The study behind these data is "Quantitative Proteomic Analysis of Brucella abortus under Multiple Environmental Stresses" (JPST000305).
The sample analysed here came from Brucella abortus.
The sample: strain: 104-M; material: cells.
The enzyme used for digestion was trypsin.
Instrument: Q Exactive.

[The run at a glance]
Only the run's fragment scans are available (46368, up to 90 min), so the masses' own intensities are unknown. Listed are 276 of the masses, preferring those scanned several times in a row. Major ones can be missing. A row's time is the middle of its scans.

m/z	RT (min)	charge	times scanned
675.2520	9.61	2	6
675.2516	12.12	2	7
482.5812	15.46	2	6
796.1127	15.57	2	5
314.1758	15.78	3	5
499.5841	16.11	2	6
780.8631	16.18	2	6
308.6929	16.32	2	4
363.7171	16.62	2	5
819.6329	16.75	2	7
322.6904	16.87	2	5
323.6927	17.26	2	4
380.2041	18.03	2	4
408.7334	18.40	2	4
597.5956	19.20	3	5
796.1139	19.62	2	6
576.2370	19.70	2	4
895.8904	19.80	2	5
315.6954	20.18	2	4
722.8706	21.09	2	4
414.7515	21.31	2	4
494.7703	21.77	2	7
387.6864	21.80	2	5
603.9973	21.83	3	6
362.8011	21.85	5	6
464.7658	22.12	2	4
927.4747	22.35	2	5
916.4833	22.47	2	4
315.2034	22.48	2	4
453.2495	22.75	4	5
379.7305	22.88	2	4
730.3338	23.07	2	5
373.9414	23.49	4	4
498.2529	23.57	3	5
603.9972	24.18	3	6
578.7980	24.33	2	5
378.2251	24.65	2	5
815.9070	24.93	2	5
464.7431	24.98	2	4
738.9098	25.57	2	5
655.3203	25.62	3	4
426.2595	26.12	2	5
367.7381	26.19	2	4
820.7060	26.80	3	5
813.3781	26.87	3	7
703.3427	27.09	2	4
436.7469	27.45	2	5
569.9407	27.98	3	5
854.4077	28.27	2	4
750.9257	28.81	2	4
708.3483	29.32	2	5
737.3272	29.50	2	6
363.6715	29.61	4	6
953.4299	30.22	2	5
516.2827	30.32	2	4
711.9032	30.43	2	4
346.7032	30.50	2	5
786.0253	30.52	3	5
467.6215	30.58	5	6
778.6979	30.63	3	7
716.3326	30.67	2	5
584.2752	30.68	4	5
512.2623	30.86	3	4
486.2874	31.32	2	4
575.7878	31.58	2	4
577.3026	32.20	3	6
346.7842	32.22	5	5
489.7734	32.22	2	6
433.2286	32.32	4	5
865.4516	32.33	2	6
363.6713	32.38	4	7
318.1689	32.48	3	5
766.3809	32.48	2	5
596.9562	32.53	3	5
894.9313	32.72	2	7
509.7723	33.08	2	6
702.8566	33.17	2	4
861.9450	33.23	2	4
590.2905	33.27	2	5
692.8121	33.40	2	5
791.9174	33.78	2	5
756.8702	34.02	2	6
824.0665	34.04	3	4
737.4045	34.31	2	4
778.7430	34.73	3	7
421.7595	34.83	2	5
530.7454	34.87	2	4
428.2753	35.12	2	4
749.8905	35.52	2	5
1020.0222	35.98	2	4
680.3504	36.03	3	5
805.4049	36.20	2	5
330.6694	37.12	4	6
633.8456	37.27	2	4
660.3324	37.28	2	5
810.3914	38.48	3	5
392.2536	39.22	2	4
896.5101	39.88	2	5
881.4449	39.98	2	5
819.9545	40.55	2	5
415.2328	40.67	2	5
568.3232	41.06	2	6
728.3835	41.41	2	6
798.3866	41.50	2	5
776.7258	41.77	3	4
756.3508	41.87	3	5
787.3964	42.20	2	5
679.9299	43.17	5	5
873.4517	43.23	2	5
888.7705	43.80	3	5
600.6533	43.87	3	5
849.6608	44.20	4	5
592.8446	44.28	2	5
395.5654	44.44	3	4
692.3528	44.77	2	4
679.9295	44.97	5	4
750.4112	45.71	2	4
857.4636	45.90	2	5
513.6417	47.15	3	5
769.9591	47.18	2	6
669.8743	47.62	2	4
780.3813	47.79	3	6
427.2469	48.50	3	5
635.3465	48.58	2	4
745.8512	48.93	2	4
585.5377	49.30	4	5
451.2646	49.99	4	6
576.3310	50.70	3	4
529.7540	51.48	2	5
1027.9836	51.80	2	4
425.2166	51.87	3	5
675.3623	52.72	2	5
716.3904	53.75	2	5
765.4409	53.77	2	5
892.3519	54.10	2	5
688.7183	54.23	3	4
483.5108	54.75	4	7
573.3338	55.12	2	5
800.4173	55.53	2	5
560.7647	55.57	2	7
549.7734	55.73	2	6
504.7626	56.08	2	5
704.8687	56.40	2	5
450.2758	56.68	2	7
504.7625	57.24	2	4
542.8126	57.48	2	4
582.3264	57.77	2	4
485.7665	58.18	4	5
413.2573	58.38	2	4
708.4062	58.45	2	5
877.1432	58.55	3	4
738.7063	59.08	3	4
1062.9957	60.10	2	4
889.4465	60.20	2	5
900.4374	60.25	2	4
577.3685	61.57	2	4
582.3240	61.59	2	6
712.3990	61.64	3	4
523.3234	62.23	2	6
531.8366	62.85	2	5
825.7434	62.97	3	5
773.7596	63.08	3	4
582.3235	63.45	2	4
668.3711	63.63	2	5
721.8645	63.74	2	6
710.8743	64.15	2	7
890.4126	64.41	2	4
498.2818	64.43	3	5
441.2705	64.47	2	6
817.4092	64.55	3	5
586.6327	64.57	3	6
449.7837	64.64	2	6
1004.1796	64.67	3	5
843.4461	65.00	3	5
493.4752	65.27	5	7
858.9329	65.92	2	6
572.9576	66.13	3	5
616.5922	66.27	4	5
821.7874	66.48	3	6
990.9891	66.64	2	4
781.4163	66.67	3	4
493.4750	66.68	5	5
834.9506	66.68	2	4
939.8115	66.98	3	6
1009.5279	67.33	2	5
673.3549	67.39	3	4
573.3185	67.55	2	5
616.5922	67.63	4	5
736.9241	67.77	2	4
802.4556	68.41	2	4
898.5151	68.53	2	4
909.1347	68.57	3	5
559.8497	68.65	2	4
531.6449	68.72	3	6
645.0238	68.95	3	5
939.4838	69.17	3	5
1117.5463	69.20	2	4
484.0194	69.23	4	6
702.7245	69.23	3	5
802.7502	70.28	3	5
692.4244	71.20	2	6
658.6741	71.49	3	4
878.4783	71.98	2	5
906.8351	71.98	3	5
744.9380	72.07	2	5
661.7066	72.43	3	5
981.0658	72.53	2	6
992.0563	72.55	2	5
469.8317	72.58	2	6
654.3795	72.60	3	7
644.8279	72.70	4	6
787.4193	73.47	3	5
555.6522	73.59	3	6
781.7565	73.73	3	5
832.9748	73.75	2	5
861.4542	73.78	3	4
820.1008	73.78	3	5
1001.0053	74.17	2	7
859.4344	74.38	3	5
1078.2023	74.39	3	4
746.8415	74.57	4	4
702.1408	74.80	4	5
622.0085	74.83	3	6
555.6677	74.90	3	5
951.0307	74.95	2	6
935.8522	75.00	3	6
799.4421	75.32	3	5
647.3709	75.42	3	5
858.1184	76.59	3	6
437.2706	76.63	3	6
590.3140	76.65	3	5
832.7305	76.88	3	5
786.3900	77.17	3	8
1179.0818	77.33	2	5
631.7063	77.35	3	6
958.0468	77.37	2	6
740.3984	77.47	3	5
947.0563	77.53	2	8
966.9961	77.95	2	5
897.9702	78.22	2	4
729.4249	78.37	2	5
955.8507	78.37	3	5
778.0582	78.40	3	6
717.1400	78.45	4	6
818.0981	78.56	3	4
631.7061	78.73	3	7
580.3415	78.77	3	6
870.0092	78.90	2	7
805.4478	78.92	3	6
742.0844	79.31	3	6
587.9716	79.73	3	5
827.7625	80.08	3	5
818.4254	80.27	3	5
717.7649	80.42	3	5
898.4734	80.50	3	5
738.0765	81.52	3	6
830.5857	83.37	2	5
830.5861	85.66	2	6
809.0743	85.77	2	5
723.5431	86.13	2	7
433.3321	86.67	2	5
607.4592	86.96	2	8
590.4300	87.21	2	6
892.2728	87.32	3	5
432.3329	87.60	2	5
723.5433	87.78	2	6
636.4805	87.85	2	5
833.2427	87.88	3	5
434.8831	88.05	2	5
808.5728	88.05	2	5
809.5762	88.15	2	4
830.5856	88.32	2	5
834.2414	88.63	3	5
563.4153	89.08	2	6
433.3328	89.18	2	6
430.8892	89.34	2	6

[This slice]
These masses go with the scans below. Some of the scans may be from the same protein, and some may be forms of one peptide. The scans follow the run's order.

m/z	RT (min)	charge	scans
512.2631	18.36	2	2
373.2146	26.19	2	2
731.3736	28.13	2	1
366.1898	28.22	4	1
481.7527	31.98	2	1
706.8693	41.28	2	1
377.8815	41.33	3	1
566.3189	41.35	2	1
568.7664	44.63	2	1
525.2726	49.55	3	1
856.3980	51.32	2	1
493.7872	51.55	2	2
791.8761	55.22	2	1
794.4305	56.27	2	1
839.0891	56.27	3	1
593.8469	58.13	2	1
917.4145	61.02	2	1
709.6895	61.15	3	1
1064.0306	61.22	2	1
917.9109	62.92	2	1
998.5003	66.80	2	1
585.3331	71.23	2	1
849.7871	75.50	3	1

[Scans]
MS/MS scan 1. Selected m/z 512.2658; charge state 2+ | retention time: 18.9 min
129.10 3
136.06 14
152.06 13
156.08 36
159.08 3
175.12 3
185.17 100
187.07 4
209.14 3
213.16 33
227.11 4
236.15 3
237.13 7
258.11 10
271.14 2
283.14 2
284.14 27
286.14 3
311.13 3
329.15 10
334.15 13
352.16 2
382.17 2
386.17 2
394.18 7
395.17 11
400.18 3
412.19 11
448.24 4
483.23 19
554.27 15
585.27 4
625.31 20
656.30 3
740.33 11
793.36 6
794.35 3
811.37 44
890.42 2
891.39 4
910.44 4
Explained peaks:
a2 185.17
y9 811.37
y1 156.08
b2 213.16
y7 625.31
y5 483.23
y6 554.27
y8 740.33
y4 412.19
y4-NH3 395.17
ADA internal 258.11
ADAA internal 329.15
y4-H2O 394.18
y9-H2O 793.36
AD internal 187.07
y2 227.11
y10 910.44
AD-CO internal 159.08
y9-NH3 794.35
VAD internal 286.14
AAQ internal 271.14
Top candidate: LVADAAAQGAH
Confidence: 99%

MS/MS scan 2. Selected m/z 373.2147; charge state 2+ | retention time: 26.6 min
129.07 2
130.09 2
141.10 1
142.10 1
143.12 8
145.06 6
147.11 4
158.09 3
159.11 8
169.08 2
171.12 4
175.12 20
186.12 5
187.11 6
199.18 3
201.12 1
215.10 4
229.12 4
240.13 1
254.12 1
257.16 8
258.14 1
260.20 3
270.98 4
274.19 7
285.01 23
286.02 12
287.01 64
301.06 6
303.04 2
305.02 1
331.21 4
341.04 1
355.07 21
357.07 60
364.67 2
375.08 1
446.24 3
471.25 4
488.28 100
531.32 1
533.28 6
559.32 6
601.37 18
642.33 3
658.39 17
Explained peaks:
y4 488.28
y1 175.12
y5 601.37
y6 658.39
y2-NH3 257.16
y2 274.19
b2 145.06
y4-NH3 471.25
y1-NH3 158.09
b3-H2O 240.13
b3 258.14
Top candidate: SGIDVVR
Confidence: 85%

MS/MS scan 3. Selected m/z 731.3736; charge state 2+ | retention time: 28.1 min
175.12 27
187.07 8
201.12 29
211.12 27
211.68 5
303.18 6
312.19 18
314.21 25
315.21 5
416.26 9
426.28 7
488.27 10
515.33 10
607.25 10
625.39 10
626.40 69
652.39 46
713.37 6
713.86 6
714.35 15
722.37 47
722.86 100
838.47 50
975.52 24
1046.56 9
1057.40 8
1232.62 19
Explained peaks:
parent-NH3^2 722.86
y6 838.47
parent-H2O^2 722.37
y5 652.39
y1 175.12
y7 975.52
y10 1232.62
b6-NH3 607.25
y7^2 488.27
y4 515.33
y8 1046.56
y3 416.26
GE internal 187.07
y2 303.18
Top candidate: QTGEAHWHVLQR
Confidence: 99%

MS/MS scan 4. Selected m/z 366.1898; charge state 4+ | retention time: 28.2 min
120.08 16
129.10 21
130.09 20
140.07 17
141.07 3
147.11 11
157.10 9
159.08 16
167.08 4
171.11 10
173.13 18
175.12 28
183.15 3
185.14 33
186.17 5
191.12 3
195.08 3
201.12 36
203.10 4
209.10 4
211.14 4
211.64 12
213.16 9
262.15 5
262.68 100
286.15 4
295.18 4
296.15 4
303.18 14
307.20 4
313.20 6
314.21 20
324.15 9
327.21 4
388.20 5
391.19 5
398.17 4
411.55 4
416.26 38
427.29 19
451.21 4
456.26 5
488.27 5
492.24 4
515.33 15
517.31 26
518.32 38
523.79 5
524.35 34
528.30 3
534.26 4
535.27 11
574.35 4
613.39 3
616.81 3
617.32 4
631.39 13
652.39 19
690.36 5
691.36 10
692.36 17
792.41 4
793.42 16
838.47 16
Same neutral mass as scan 3, at another charge and at about the same time. Shared peaks include that scan's y1, y2, y3, y4, y5, y6 and y7^2.
Explained peaks:
y3 416.26
y1 175.12
y5 652.39
y6 838.47
y4 515.33
y2 303.18
y7^2 488.27
y8^2 523.79
y2-NH3 286.15
y10^3 411.55
b4-H2O 398.17
y10^2 M+1 617.32
y10^2 616.81
Top candidate: QTGEAHWHVLQR
Confidence: 99%

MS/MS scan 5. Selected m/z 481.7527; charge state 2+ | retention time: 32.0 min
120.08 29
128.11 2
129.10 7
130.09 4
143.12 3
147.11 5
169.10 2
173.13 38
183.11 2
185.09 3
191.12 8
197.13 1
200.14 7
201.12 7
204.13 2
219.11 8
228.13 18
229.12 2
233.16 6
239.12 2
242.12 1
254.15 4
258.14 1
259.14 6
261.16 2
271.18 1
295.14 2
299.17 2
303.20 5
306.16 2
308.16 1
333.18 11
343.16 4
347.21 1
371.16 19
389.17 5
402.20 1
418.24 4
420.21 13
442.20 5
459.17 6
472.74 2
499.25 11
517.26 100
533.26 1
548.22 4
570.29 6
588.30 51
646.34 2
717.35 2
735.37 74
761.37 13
Explained peaks:
y5 517.26
y7 735.37
y6 588.30
imm F 120.08
PSGE internal 371.16
b3 228.13
y4 420.21
y3 333.18
y5-H2O 499.25
FA-CO internal 191.12
FA internal 219.11
a3 200.14
y1-H2O 129.10
y6-H2O 570.29
IF-CO internal 233.16
y5^2 259.14
y1 147.11
y1-NH3 130.09
PS internal 185.09
IF internal 261.16
AP internal 169.10
parent-H2O^2 472.74
y7-H2O 717.35
y2-H2O 258.14
y4-H2O 402.20
PSG internal 242.12
Top candidate: GGIFAPSGEK
Confidence: 99%
Likely co-fragmented peptide: TVDIDDVGK, 2+, precursor 481.25. Ions: b2 201.12, y2 204.13, y3 303.20, y5 533.26, y6 646.34, y7 761.37

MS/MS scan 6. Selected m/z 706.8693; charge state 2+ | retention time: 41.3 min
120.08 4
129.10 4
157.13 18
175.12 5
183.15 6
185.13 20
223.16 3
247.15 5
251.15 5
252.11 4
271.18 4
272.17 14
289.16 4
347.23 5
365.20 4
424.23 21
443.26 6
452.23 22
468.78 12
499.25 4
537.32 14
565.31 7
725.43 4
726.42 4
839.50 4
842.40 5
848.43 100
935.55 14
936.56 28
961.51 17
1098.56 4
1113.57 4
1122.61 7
Explained peaks: no ion series assigned
Top candidate: unidentified

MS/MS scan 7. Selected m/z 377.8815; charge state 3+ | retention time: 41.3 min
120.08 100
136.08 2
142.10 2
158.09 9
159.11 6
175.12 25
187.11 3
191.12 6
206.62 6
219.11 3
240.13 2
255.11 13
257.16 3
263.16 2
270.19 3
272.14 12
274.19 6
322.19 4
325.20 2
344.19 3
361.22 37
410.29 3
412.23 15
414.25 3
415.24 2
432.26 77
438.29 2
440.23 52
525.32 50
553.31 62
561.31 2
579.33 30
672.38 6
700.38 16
Explained peaks:
imm F 120.08
y4 432.26
b5 553.31
b4 440.23
a5 525.32
y3 361.22
y5 579.33
y1 175.12
b6 700.38
a4 412.23
b2-NH3 255.11
b2 272.14
y1-NH3 158.09
a6 672.38
SV-CO internal 159.11
FA-CO internal 191.12
y2 274.19
FA internal 219.11
y4-H2O 414.25
SV internal 187.11
y2-NH3 257.16
y3-NH3 344.19
RPA internal 325.20
y4-NH3 415.24
RPAL internal 438.29
Top candidate: DRPALFASVR
Confidence: 99%

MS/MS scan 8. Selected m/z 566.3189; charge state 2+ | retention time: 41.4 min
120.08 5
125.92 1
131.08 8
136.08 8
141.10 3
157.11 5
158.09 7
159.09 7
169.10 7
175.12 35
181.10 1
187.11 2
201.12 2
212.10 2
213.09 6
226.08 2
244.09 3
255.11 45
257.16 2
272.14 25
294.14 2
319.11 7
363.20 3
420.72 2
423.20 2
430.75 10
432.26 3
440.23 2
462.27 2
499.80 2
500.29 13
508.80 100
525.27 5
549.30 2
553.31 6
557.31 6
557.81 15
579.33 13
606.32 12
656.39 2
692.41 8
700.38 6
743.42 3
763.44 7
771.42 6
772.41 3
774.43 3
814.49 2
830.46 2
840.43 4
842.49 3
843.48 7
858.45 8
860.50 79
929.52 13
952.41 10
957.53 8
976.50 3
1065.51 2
Same neutral mass as scan 7, at another charge and at about the same time. The peaks in common include that scan's b2, b4, b5, b6, y1, y4 and y5.
Explained peaks:
y9^2 508.80
y8 860.50
b2-NH3 255.11
y1 175.12
b2 272.14
parent-NH3^2 557.81
y9-NH3^2 500.29
a9 929.52
y5 579.33
y8^2 430.75
y6 692.41
b8 858.45
b9 957.53
PA internal 169.10
y1-NH3 158.09
y7 763.44
y8-NH3 843.48
parent-H2O^2 557.31
b7 771.42
b6 700.38
b5 553.31
imm F 120.08
y1-H2O 157.11
b8-H2O 840.43
y4 432.26
y8-H2O 842.49
PA-CO internal 141.10
a7 743.42
b4-NH3 423.20
a8 830.46
y2-NH3 257.16
y9-H2O^2 499.80
SV internal 187.11
b8-H2O^2 420.72
b4 440.23
Top candidate: DRPALFASVR
Confidence: 99%

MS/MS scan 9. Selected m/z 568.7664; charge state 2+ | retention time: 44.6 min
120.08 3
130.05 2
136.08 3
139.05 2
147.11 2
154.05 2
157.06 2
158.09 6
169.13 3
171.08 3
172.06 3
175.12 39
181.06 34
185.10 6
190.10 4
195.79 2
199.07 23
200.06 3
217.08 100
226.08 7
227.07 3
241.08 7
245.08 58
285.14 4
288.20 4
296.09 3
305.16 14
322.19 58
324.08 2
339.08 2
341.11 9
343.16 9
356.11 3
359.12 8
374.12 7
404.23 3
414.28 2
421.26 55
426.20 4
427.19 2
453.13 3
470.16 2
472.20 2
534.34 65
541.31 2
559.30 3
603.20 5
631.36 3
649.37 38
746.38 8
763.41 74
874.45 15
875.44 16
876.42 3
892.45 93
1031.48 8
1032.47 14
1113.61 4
Explained peaks:
a2 217.08
y7 892.45
y6 763.41
y4 534.34
b2 245.08
y2 322.19
y3 421.26
y1 175.12
y5 649.37
y7-NH3 875.44
y7-H2O 874.45
y2-NH3 305.16
NDL internal 343.16
END-H2O internal 341.11
y6-NH3 746.38
END internal 359.12
b3 374.12
y1-NH3 158.09
b2-H2O 227.07
b3-H2O 356.11
y3-NH3 404.23
imm F 120.08
y5-H2O 631.36
b4-H2O 470.16
ENDL internal 472.20
Top candidate: DEENDLVFR
Confidence: 99%

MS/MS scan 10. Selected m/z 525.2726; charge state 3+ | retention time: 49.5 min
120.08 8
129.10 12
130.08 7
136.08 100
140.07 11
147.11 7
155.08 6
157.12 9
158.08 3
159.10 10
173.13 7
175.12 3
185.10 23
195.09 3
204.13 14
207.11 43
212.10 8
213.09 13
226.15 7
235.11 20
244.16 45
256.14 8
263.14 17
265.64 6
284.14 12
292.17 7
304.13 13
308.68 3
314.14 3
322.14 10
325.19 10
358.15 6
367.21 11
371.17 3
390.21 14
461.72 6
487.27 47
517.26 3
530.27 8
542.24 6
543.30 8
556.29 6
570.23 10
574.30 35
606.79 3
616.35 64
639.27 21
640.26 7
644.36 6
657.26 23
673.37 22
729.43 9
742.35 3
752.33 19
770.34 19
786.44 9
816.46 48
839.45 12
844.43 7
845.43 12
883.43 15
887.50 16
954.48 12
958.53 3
Explained peaks:
imm Y 136.08
y4 487.27
y5 574.30
b6-H2O 657.26
y6 673.37
b7-H2O 770.34
b8-H2O 883.43
y2 204.13
y3 390.21
TYG-H2O internal 304.13
b2-H2O 213.09
y1-H2O 129.10
TYG internal 322.14
b5-H2O 570.23
y1 147.11
y5-H2O 556.29
SPW internal 371.17
Top candidate: ETYGHSIIVSPWGK
Confidence: 99%

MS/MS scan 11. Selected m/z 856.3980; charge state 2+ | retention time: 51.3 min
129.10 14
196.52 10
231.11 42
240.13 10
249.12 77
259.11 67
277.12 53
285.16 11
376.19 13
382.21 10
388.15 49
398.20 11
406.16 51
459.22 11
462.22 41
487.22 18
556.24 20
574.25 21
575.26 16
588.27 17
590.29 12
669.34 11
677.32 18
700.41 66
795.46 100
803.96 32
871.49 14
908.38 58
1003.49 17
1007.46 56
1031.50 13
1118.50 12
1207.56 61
Explained peaks:
a2 249.12
b2-H2O 259.11
y11 1207.56
y8 908.38
y9 1007.46
b2 277.12
b3 406.16
b3-H2O 388.15
y4 462.22
b5-H2O 574.25
y6 677.32
b4-H2O 487.22
FEV internal 376.19
y5 590.29
Top candidate: EFEVSLVC[Carbamidomethyl]ASQKEDA
Confidence: 99%

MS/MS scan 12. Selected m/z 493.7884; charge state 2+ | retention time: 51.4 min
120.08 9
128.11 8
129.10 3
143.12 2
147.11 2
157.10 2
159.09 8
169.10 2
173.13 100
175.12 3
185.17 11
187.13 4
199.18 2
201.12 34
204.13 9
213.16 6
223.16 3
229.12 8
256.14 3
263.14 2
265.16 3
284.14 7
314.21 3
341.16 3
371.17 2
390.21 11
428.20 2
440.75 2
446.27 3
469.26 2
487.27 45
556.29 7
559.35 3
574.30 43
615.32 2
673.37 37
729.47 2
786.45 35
Compared with scan 10, the neutral mass is about 587.23 Da lighter. Recurring here: that scan's y1, y2, y3, y4, y5 and y6.
Explained peaks:
a2 173.13
y4 487.27
y5 574.30
y6 673.37
y7 786.45
b2 201.12
y3 390.21
IV-CO internal 185.17
y2 204.13
imm W 159.09
y5-H2O 556.29
PW internal 284.14
IV internal 213.16
b3 314.21
PWG internal 341.16
y1-H2O 129.10
PW-CO internal 256.14
SPW internal 371.17
y4-H2O 469.26
SPWG internal 428.20
y1 147.11
Top candidate: SIIVSPWGK
Confidence: 99%

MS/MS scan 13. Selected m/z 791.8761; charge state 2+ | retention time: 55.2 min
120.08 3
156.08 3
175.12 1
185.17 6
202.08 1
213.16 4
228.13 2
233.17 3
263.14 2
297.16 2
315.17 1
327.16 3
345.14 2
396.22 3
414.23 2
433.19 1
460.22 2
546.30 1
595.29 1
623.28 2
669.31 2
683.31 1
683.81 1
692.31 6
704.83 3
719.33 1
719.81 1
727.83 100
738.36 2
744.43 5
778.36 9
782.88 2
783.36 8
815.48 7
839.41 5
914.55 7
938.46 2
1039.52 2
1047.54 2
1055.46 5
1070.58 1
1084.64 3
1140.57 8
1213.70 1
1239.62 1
Explained peaks: no ion series assigned
Top candidate: unknown

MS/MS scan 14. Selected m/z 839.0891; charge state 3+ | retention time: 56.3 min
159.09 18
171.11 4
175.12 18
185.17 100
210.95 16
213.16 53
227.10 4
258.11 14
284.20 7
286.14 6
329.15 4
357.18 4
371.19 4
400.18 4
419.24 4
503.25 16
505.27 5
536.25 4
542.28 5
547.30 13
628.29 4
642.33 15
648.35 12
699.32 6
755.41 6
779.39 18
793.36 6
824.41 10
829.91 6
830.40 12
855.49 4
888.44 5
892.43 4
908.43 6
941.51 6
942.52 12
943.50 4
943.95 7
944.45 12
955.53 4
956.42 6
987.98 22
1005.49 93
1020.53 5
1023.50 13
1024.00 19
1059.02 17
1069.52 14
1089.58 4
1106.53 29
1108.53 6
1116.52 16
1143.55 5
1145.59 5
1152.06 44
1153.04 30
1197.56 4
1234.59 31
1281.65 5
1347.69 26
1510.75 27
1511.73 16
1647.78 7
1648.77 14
Explained peaks:
a2 185.17
y9 1005.49
b2 213.16
y22^2 1152.06
y11 1234.59
y10 1106.53
b15 1510.75
y12 1347.69
y18^2 987.98
y19^2 M+1 1024.00
y1 175.12
y7 779.39
y20^2 1059.02
y9^2 503.25
y21^2 1116.52
ADA internal 258.11
y5 547.30
y19^2 1023.50
y6 648.35
y17-NH3^2 M+1 944.45
y14^2 824.41
b3 284.20
y17-NH3^2 943.95
y14 1647.78
y8 908.43
VAD internal 286.14
b13 1281.65
y22-NH3^2 1143.55
y16^2 888.44
VADA internal 357.18
y3 419.24
PE internal 227.10
VA internal 171.11
Top candidate: LVADAAAQGAHYIQTPEMTGALMR
Confidence: 99%

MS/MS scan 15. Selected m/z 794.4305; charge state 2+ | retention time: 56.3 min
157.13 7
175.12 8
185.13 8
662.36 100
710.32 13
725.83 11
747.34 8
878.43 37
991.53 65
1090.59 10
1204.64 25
Explained peaks:
y6 662.36
y9 991.53
y8 878.43
y11 1204.64
y10 1090.59
y1 175.12
b2 185.13
a2 157.13
Top candidate: ALAGANVITDPAAFTR
Confidence: 90%

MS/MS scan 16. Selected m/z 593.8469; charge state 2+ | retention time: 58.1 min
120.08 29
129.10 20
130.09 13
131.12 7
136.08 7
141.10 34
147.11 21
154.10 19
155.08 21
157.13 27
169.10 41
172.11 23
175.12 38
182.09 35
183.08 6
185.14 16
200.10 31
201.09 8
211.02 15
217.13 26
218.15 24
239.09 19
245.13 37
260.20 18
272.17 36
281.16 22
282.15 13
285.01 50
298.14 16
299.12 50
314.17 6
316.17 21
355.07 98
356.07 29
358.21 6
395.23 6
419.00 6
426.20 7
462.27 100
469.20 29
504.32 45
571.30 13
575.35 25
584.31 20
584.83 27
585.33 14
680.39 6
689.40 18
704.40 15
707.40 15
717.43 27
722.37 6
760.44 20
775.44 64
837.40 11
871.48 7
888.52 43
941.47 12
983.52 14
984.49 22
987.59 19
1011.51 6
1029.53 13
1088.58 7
Explained peaks:
y4 462.27
y7 775.44
y8 888.52
b2-H2O 182.09
b2 200.10
imm F 120.08
parent-H2O^2 584.83
y5 575.35
y2 218.15
a2 172.11
b3-H2O 281.16
y1 147.11
PFA internal 316.17
y1-H2O 129.10
y9 987.59
b7-H2O 707.40
y6 704.40
parent-NH3^2 585.33
y1-NH3 130.09
b3-NH3 282.15
IAE internal 314.17
b4-NH3 395.23
b2-NH3 183.08
LPF internal 358.21
Top candidate: QAVIAELPFAK
Confidence: 99%

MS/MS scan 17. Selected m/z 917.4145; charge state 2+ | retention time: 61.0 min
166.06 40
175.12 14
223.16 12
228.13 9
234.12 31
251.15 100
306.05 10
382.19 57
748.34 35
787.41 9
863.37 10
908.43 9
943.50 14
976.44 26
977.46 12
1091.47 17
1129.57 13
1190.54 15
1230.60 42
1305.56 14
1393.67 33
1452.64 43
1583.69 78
Explained peaks:
b2 251.15
y13 1583.69
b3 382.19
y12 1452.64
y6 748.34
y8 976.44
y9 1091.47
y10 1190.54
y1 175.12
y11 1305.56
a2 223.16
y7 863.37
Top candidate: IHMFDVDLDNGESWR
Confidence: 99%

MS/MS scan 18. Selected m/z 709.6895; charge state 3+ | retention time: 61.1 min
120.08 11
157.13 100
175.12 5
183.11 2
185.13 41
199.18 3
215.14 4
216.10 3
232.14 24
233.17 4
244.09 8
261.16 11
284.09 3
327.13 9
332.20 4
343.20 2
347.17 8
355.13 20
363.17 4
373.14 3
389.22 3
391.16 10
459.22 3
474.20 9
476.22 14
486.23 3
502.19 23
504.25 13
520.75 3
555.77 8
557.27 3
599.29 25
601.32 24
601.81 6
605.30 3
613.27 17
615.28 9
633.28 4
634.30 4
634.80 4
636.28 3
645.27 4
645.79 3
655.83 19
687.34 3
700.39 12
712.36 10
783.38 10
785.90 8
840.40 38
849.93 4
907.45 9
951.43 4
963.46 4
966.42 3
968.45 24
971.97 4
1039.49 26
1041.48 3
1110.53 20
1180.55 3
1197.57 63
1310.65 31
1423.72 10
Explained peaks:
a2 157.13
y12 1197.57
b2 185.13
y8 840.40
y13 1310.65
y10 1039.49
y12^2 599.29
y9 968.45
y2 232.14
y11 1110.53
y13^2 655.83
y5 613.27
imm F 120.08
FL internal 261.16
y14 1423.72
y14^2 712.36
N[Deamidated]GAF internal 391.16
y7 783.38
y18^2 907.45
y15^2 785.90
y3 347.17
N[Deamidated]GA internal 244.09
y11^2 555.77
y1 175.12
FL-CO internal 233.17
y19-NH3^2 963.46
y9-NH3 951.43
AFL internal 332.20
y19^2 971.97
y17^2 849.93
y12-NH3 1180.55
y18^3 605.30
EN[Deamidated]GA internal 373.14
ISAA internal 343.20
Top candidate: AIEN[Deamidated]GAFLISAAQGGLHEDGR
Confidence: 99%

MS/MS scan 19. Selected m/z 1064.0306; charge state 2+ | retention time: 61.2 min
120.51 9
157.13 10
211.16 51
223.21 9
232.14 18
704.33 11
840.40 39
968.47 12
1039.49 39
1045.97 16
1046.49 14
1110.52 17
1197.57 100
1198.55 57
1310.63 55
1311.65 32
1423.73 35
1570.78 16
The same neutral mass as scan 18, at another charge and at about the same time. The peaks in common include that scan's y2, y8, y9, y10, y11, y12, y13 and y14.
Explained peaks:
y12 1197.57
y13 1310.63
y10 1039.49
y8 840.40
y14 1423.73
y2 232.14
y11 1110.52
y15 1570.78
y9 968.47
b7 704.33
a2 157.13
Top candidate: AIEN[Deamidated]GAFLISAAQGGLHEDGR
Confidence: 90%

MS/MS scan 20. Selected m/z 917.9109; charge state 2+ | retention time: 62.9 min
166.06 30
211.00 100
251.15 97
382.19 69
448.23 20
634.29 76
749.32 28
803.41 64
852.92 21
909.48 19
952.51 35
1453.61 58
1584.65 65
Compared with scan 17, this peptide measures about 0.99 Da heavier. Recurring here: scan 17's b2 and b3. Moved by the same mass: scan 17's y6 to 749.32, y12 to 1453.61, y13 to 1584.65.
Explained peaks:
b2 251.15
y5 634.29
b3 382.19
y13 1584.65
y12 1453.61
y6 749.32
y3 448.23
Top candidate: IHMFDVDLDN[Deamidated]GESWR
Confidence: 90%

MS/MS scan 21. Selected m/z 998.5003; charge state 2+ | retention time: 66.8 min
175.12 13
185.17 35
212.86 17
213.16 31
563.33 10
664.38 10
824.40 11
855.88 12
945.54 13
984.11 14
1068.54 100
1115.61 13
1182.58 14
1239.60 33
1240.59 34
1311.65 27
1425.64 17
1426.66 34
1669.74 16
Explained peaks: no ion series assigned
Top candidate: none found
Part of the spectrum fits: VILDQDAGNPFC[Carbamidomethyl]TGFALR, 2+, precursor 997.50. Ions: y1 175.12, b2 213.16, y6 664.38, y7 824.40, y9 1068.54, y10 1182.58, y11 1239.60

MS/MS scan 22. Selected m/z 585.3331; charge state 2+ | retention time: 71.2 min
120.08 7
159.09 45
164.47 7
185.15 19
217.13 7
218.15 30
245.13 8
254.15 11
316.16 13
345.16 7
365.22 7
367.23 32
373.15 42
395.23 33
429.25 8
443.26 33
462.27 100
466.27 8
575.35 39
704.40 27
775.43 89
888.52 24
Against scan 16, this peptide measures about 17.03 Da lighter. The peaks in common include scan 16's y2, y4, y5, y6, y7 and y8.
Explained peaks:
y4 462.27
y7 775.43
y5 575.35
b4 395.23
a4 367.23
y2 218.15
y6 704.40
y8 888.52
PFA internal 316.16
a3 254.15
PF internal 245.13
b5 466.27
LPFA internal 429.25
PF-CO internal 217.13
y3 365.22
imm F 120.08
Top candidate: [Gln->pyro-Glu]-QAVIAELPFAK
Confidence: 99%

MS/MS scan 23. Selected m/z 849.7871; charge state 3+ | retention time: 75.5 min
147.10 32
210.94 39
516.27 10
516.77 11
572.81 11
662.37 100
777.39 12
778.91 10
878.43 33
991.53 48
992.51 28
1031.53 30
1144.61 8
Against scan 15, this peptide measures about 959.49 Da heavier. Recurring here: that scan's y6, y8 and y9. Moved by the same mass: that scan's b2 to 1144.61 (b10 here).
Explained peaks:
y6 662.37
y9 991.53
y8 878.43
b9 1031.53
y7 777.39
b10 1144.61
Top candidate: FPQLFQAQALAGANVITDPAAFTR
Confidence: 90%

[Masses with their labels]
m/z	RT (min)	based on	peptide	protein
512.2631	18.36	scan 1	LVADAAAQGAH	Carbon-nitrogen hydrolase family protein (Q57B17)
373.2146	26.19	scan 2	SGIDVVR	Carbon-nitrogen hydrolase family protein (Q57B17)
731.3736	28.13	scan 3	QTGEAHWHVLQR	Carbon-nitrogen hydrolase family protein (Q57B17)
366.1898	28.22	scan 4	QTGEAHWHVLQR	Carbon-nitrogen hydrolase family protein (Q57B17)
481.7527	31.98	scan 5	GGIFAPSGEK	Carbon-nitrogen hydrolase family protein (Q57B17)
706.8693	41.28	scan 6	unknown	-
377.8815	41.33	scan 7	DRPALFASVR	Carbon-nitrogen hydrolase family protein (Q57B17)
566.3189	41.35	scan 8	DRPALFASVR	Carbon-nitrogen hydrolase family protein (Q57B17)
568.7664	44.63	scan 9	DEENDLVFR	Carbon-nitrogen hydrolase family protein (Q57B17)
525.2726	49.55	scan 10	ETYGHSIIVSPWGK	Carbon-nitrogen hydrolase family protein (Q57B17)
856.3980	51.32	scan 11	EFEVSLVC[Carbamidomethyl]ASQKEDA	Carbon-nitrogen hydrolase family protein (Q57B17)
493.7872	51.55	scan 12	SIIVSPWGK	Carbon-nitrogen hydrolase family protein (Q57B17)
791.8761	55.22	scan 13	unknown	-
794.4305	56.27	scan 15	ALAGANVITDPAAFTR	Carbon-nitrogen hydrolase family protein (Q57B17)
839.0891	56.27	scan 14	LVADAAAQGAHYIQTPEMTGALMR	Carbon-nitrogen hydrolase family protein (Q57B17)
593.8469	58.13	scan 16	QAVIAELPFAK	Carbon-nitrogen hydrolase family protein (Q57B17)
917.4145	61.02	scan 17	IHMFDVDLDNGESWR	Carbon-nitrogen hydrolase family protein (Q57B17)
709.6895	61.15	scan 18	AIEN[Deamidated]GAFLISAAQGGLHEDGR	Carbon-nitrogen hydrolase family protein (Q57B17)
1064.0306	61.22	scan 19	AIEN[Deamidated]GAFLISAAQGGLHEDGR	Carbon-nitrogen hydrolase family protein (Q57B17)
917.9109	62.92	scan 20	IHMFDVDLDN[Deamidated]GESWR	Carbon-nitrogen hydrolase family protein (Q57B17)
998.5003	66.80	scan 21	unknown	-
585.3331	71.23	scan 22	[Gln->pyro-Glu]-QAVIAELPFAK	Carbon-nitrogen hydrolase family protein (Q57B17)
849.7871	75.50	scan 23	FPQLFQAQALAGANVITDPAAFTR	Carbon-nitrogen hydrolase family protein (Q57B17)

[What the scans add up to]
- Scans 1, 2, 3, 4, 5, 7, 8, 9, 10, 11, 12, 14, 15, 16, 17, 18, 19, 20, 22 and 23: 15 peptides of Carbon-nitrogen hydrolase family protein (BruAb1_1854, Q57B17). These scans cover residues 13-19, 27-69, 100-109, 116-130, 140-150, 161-196, 199-233 and 270-284 of its 284 residues.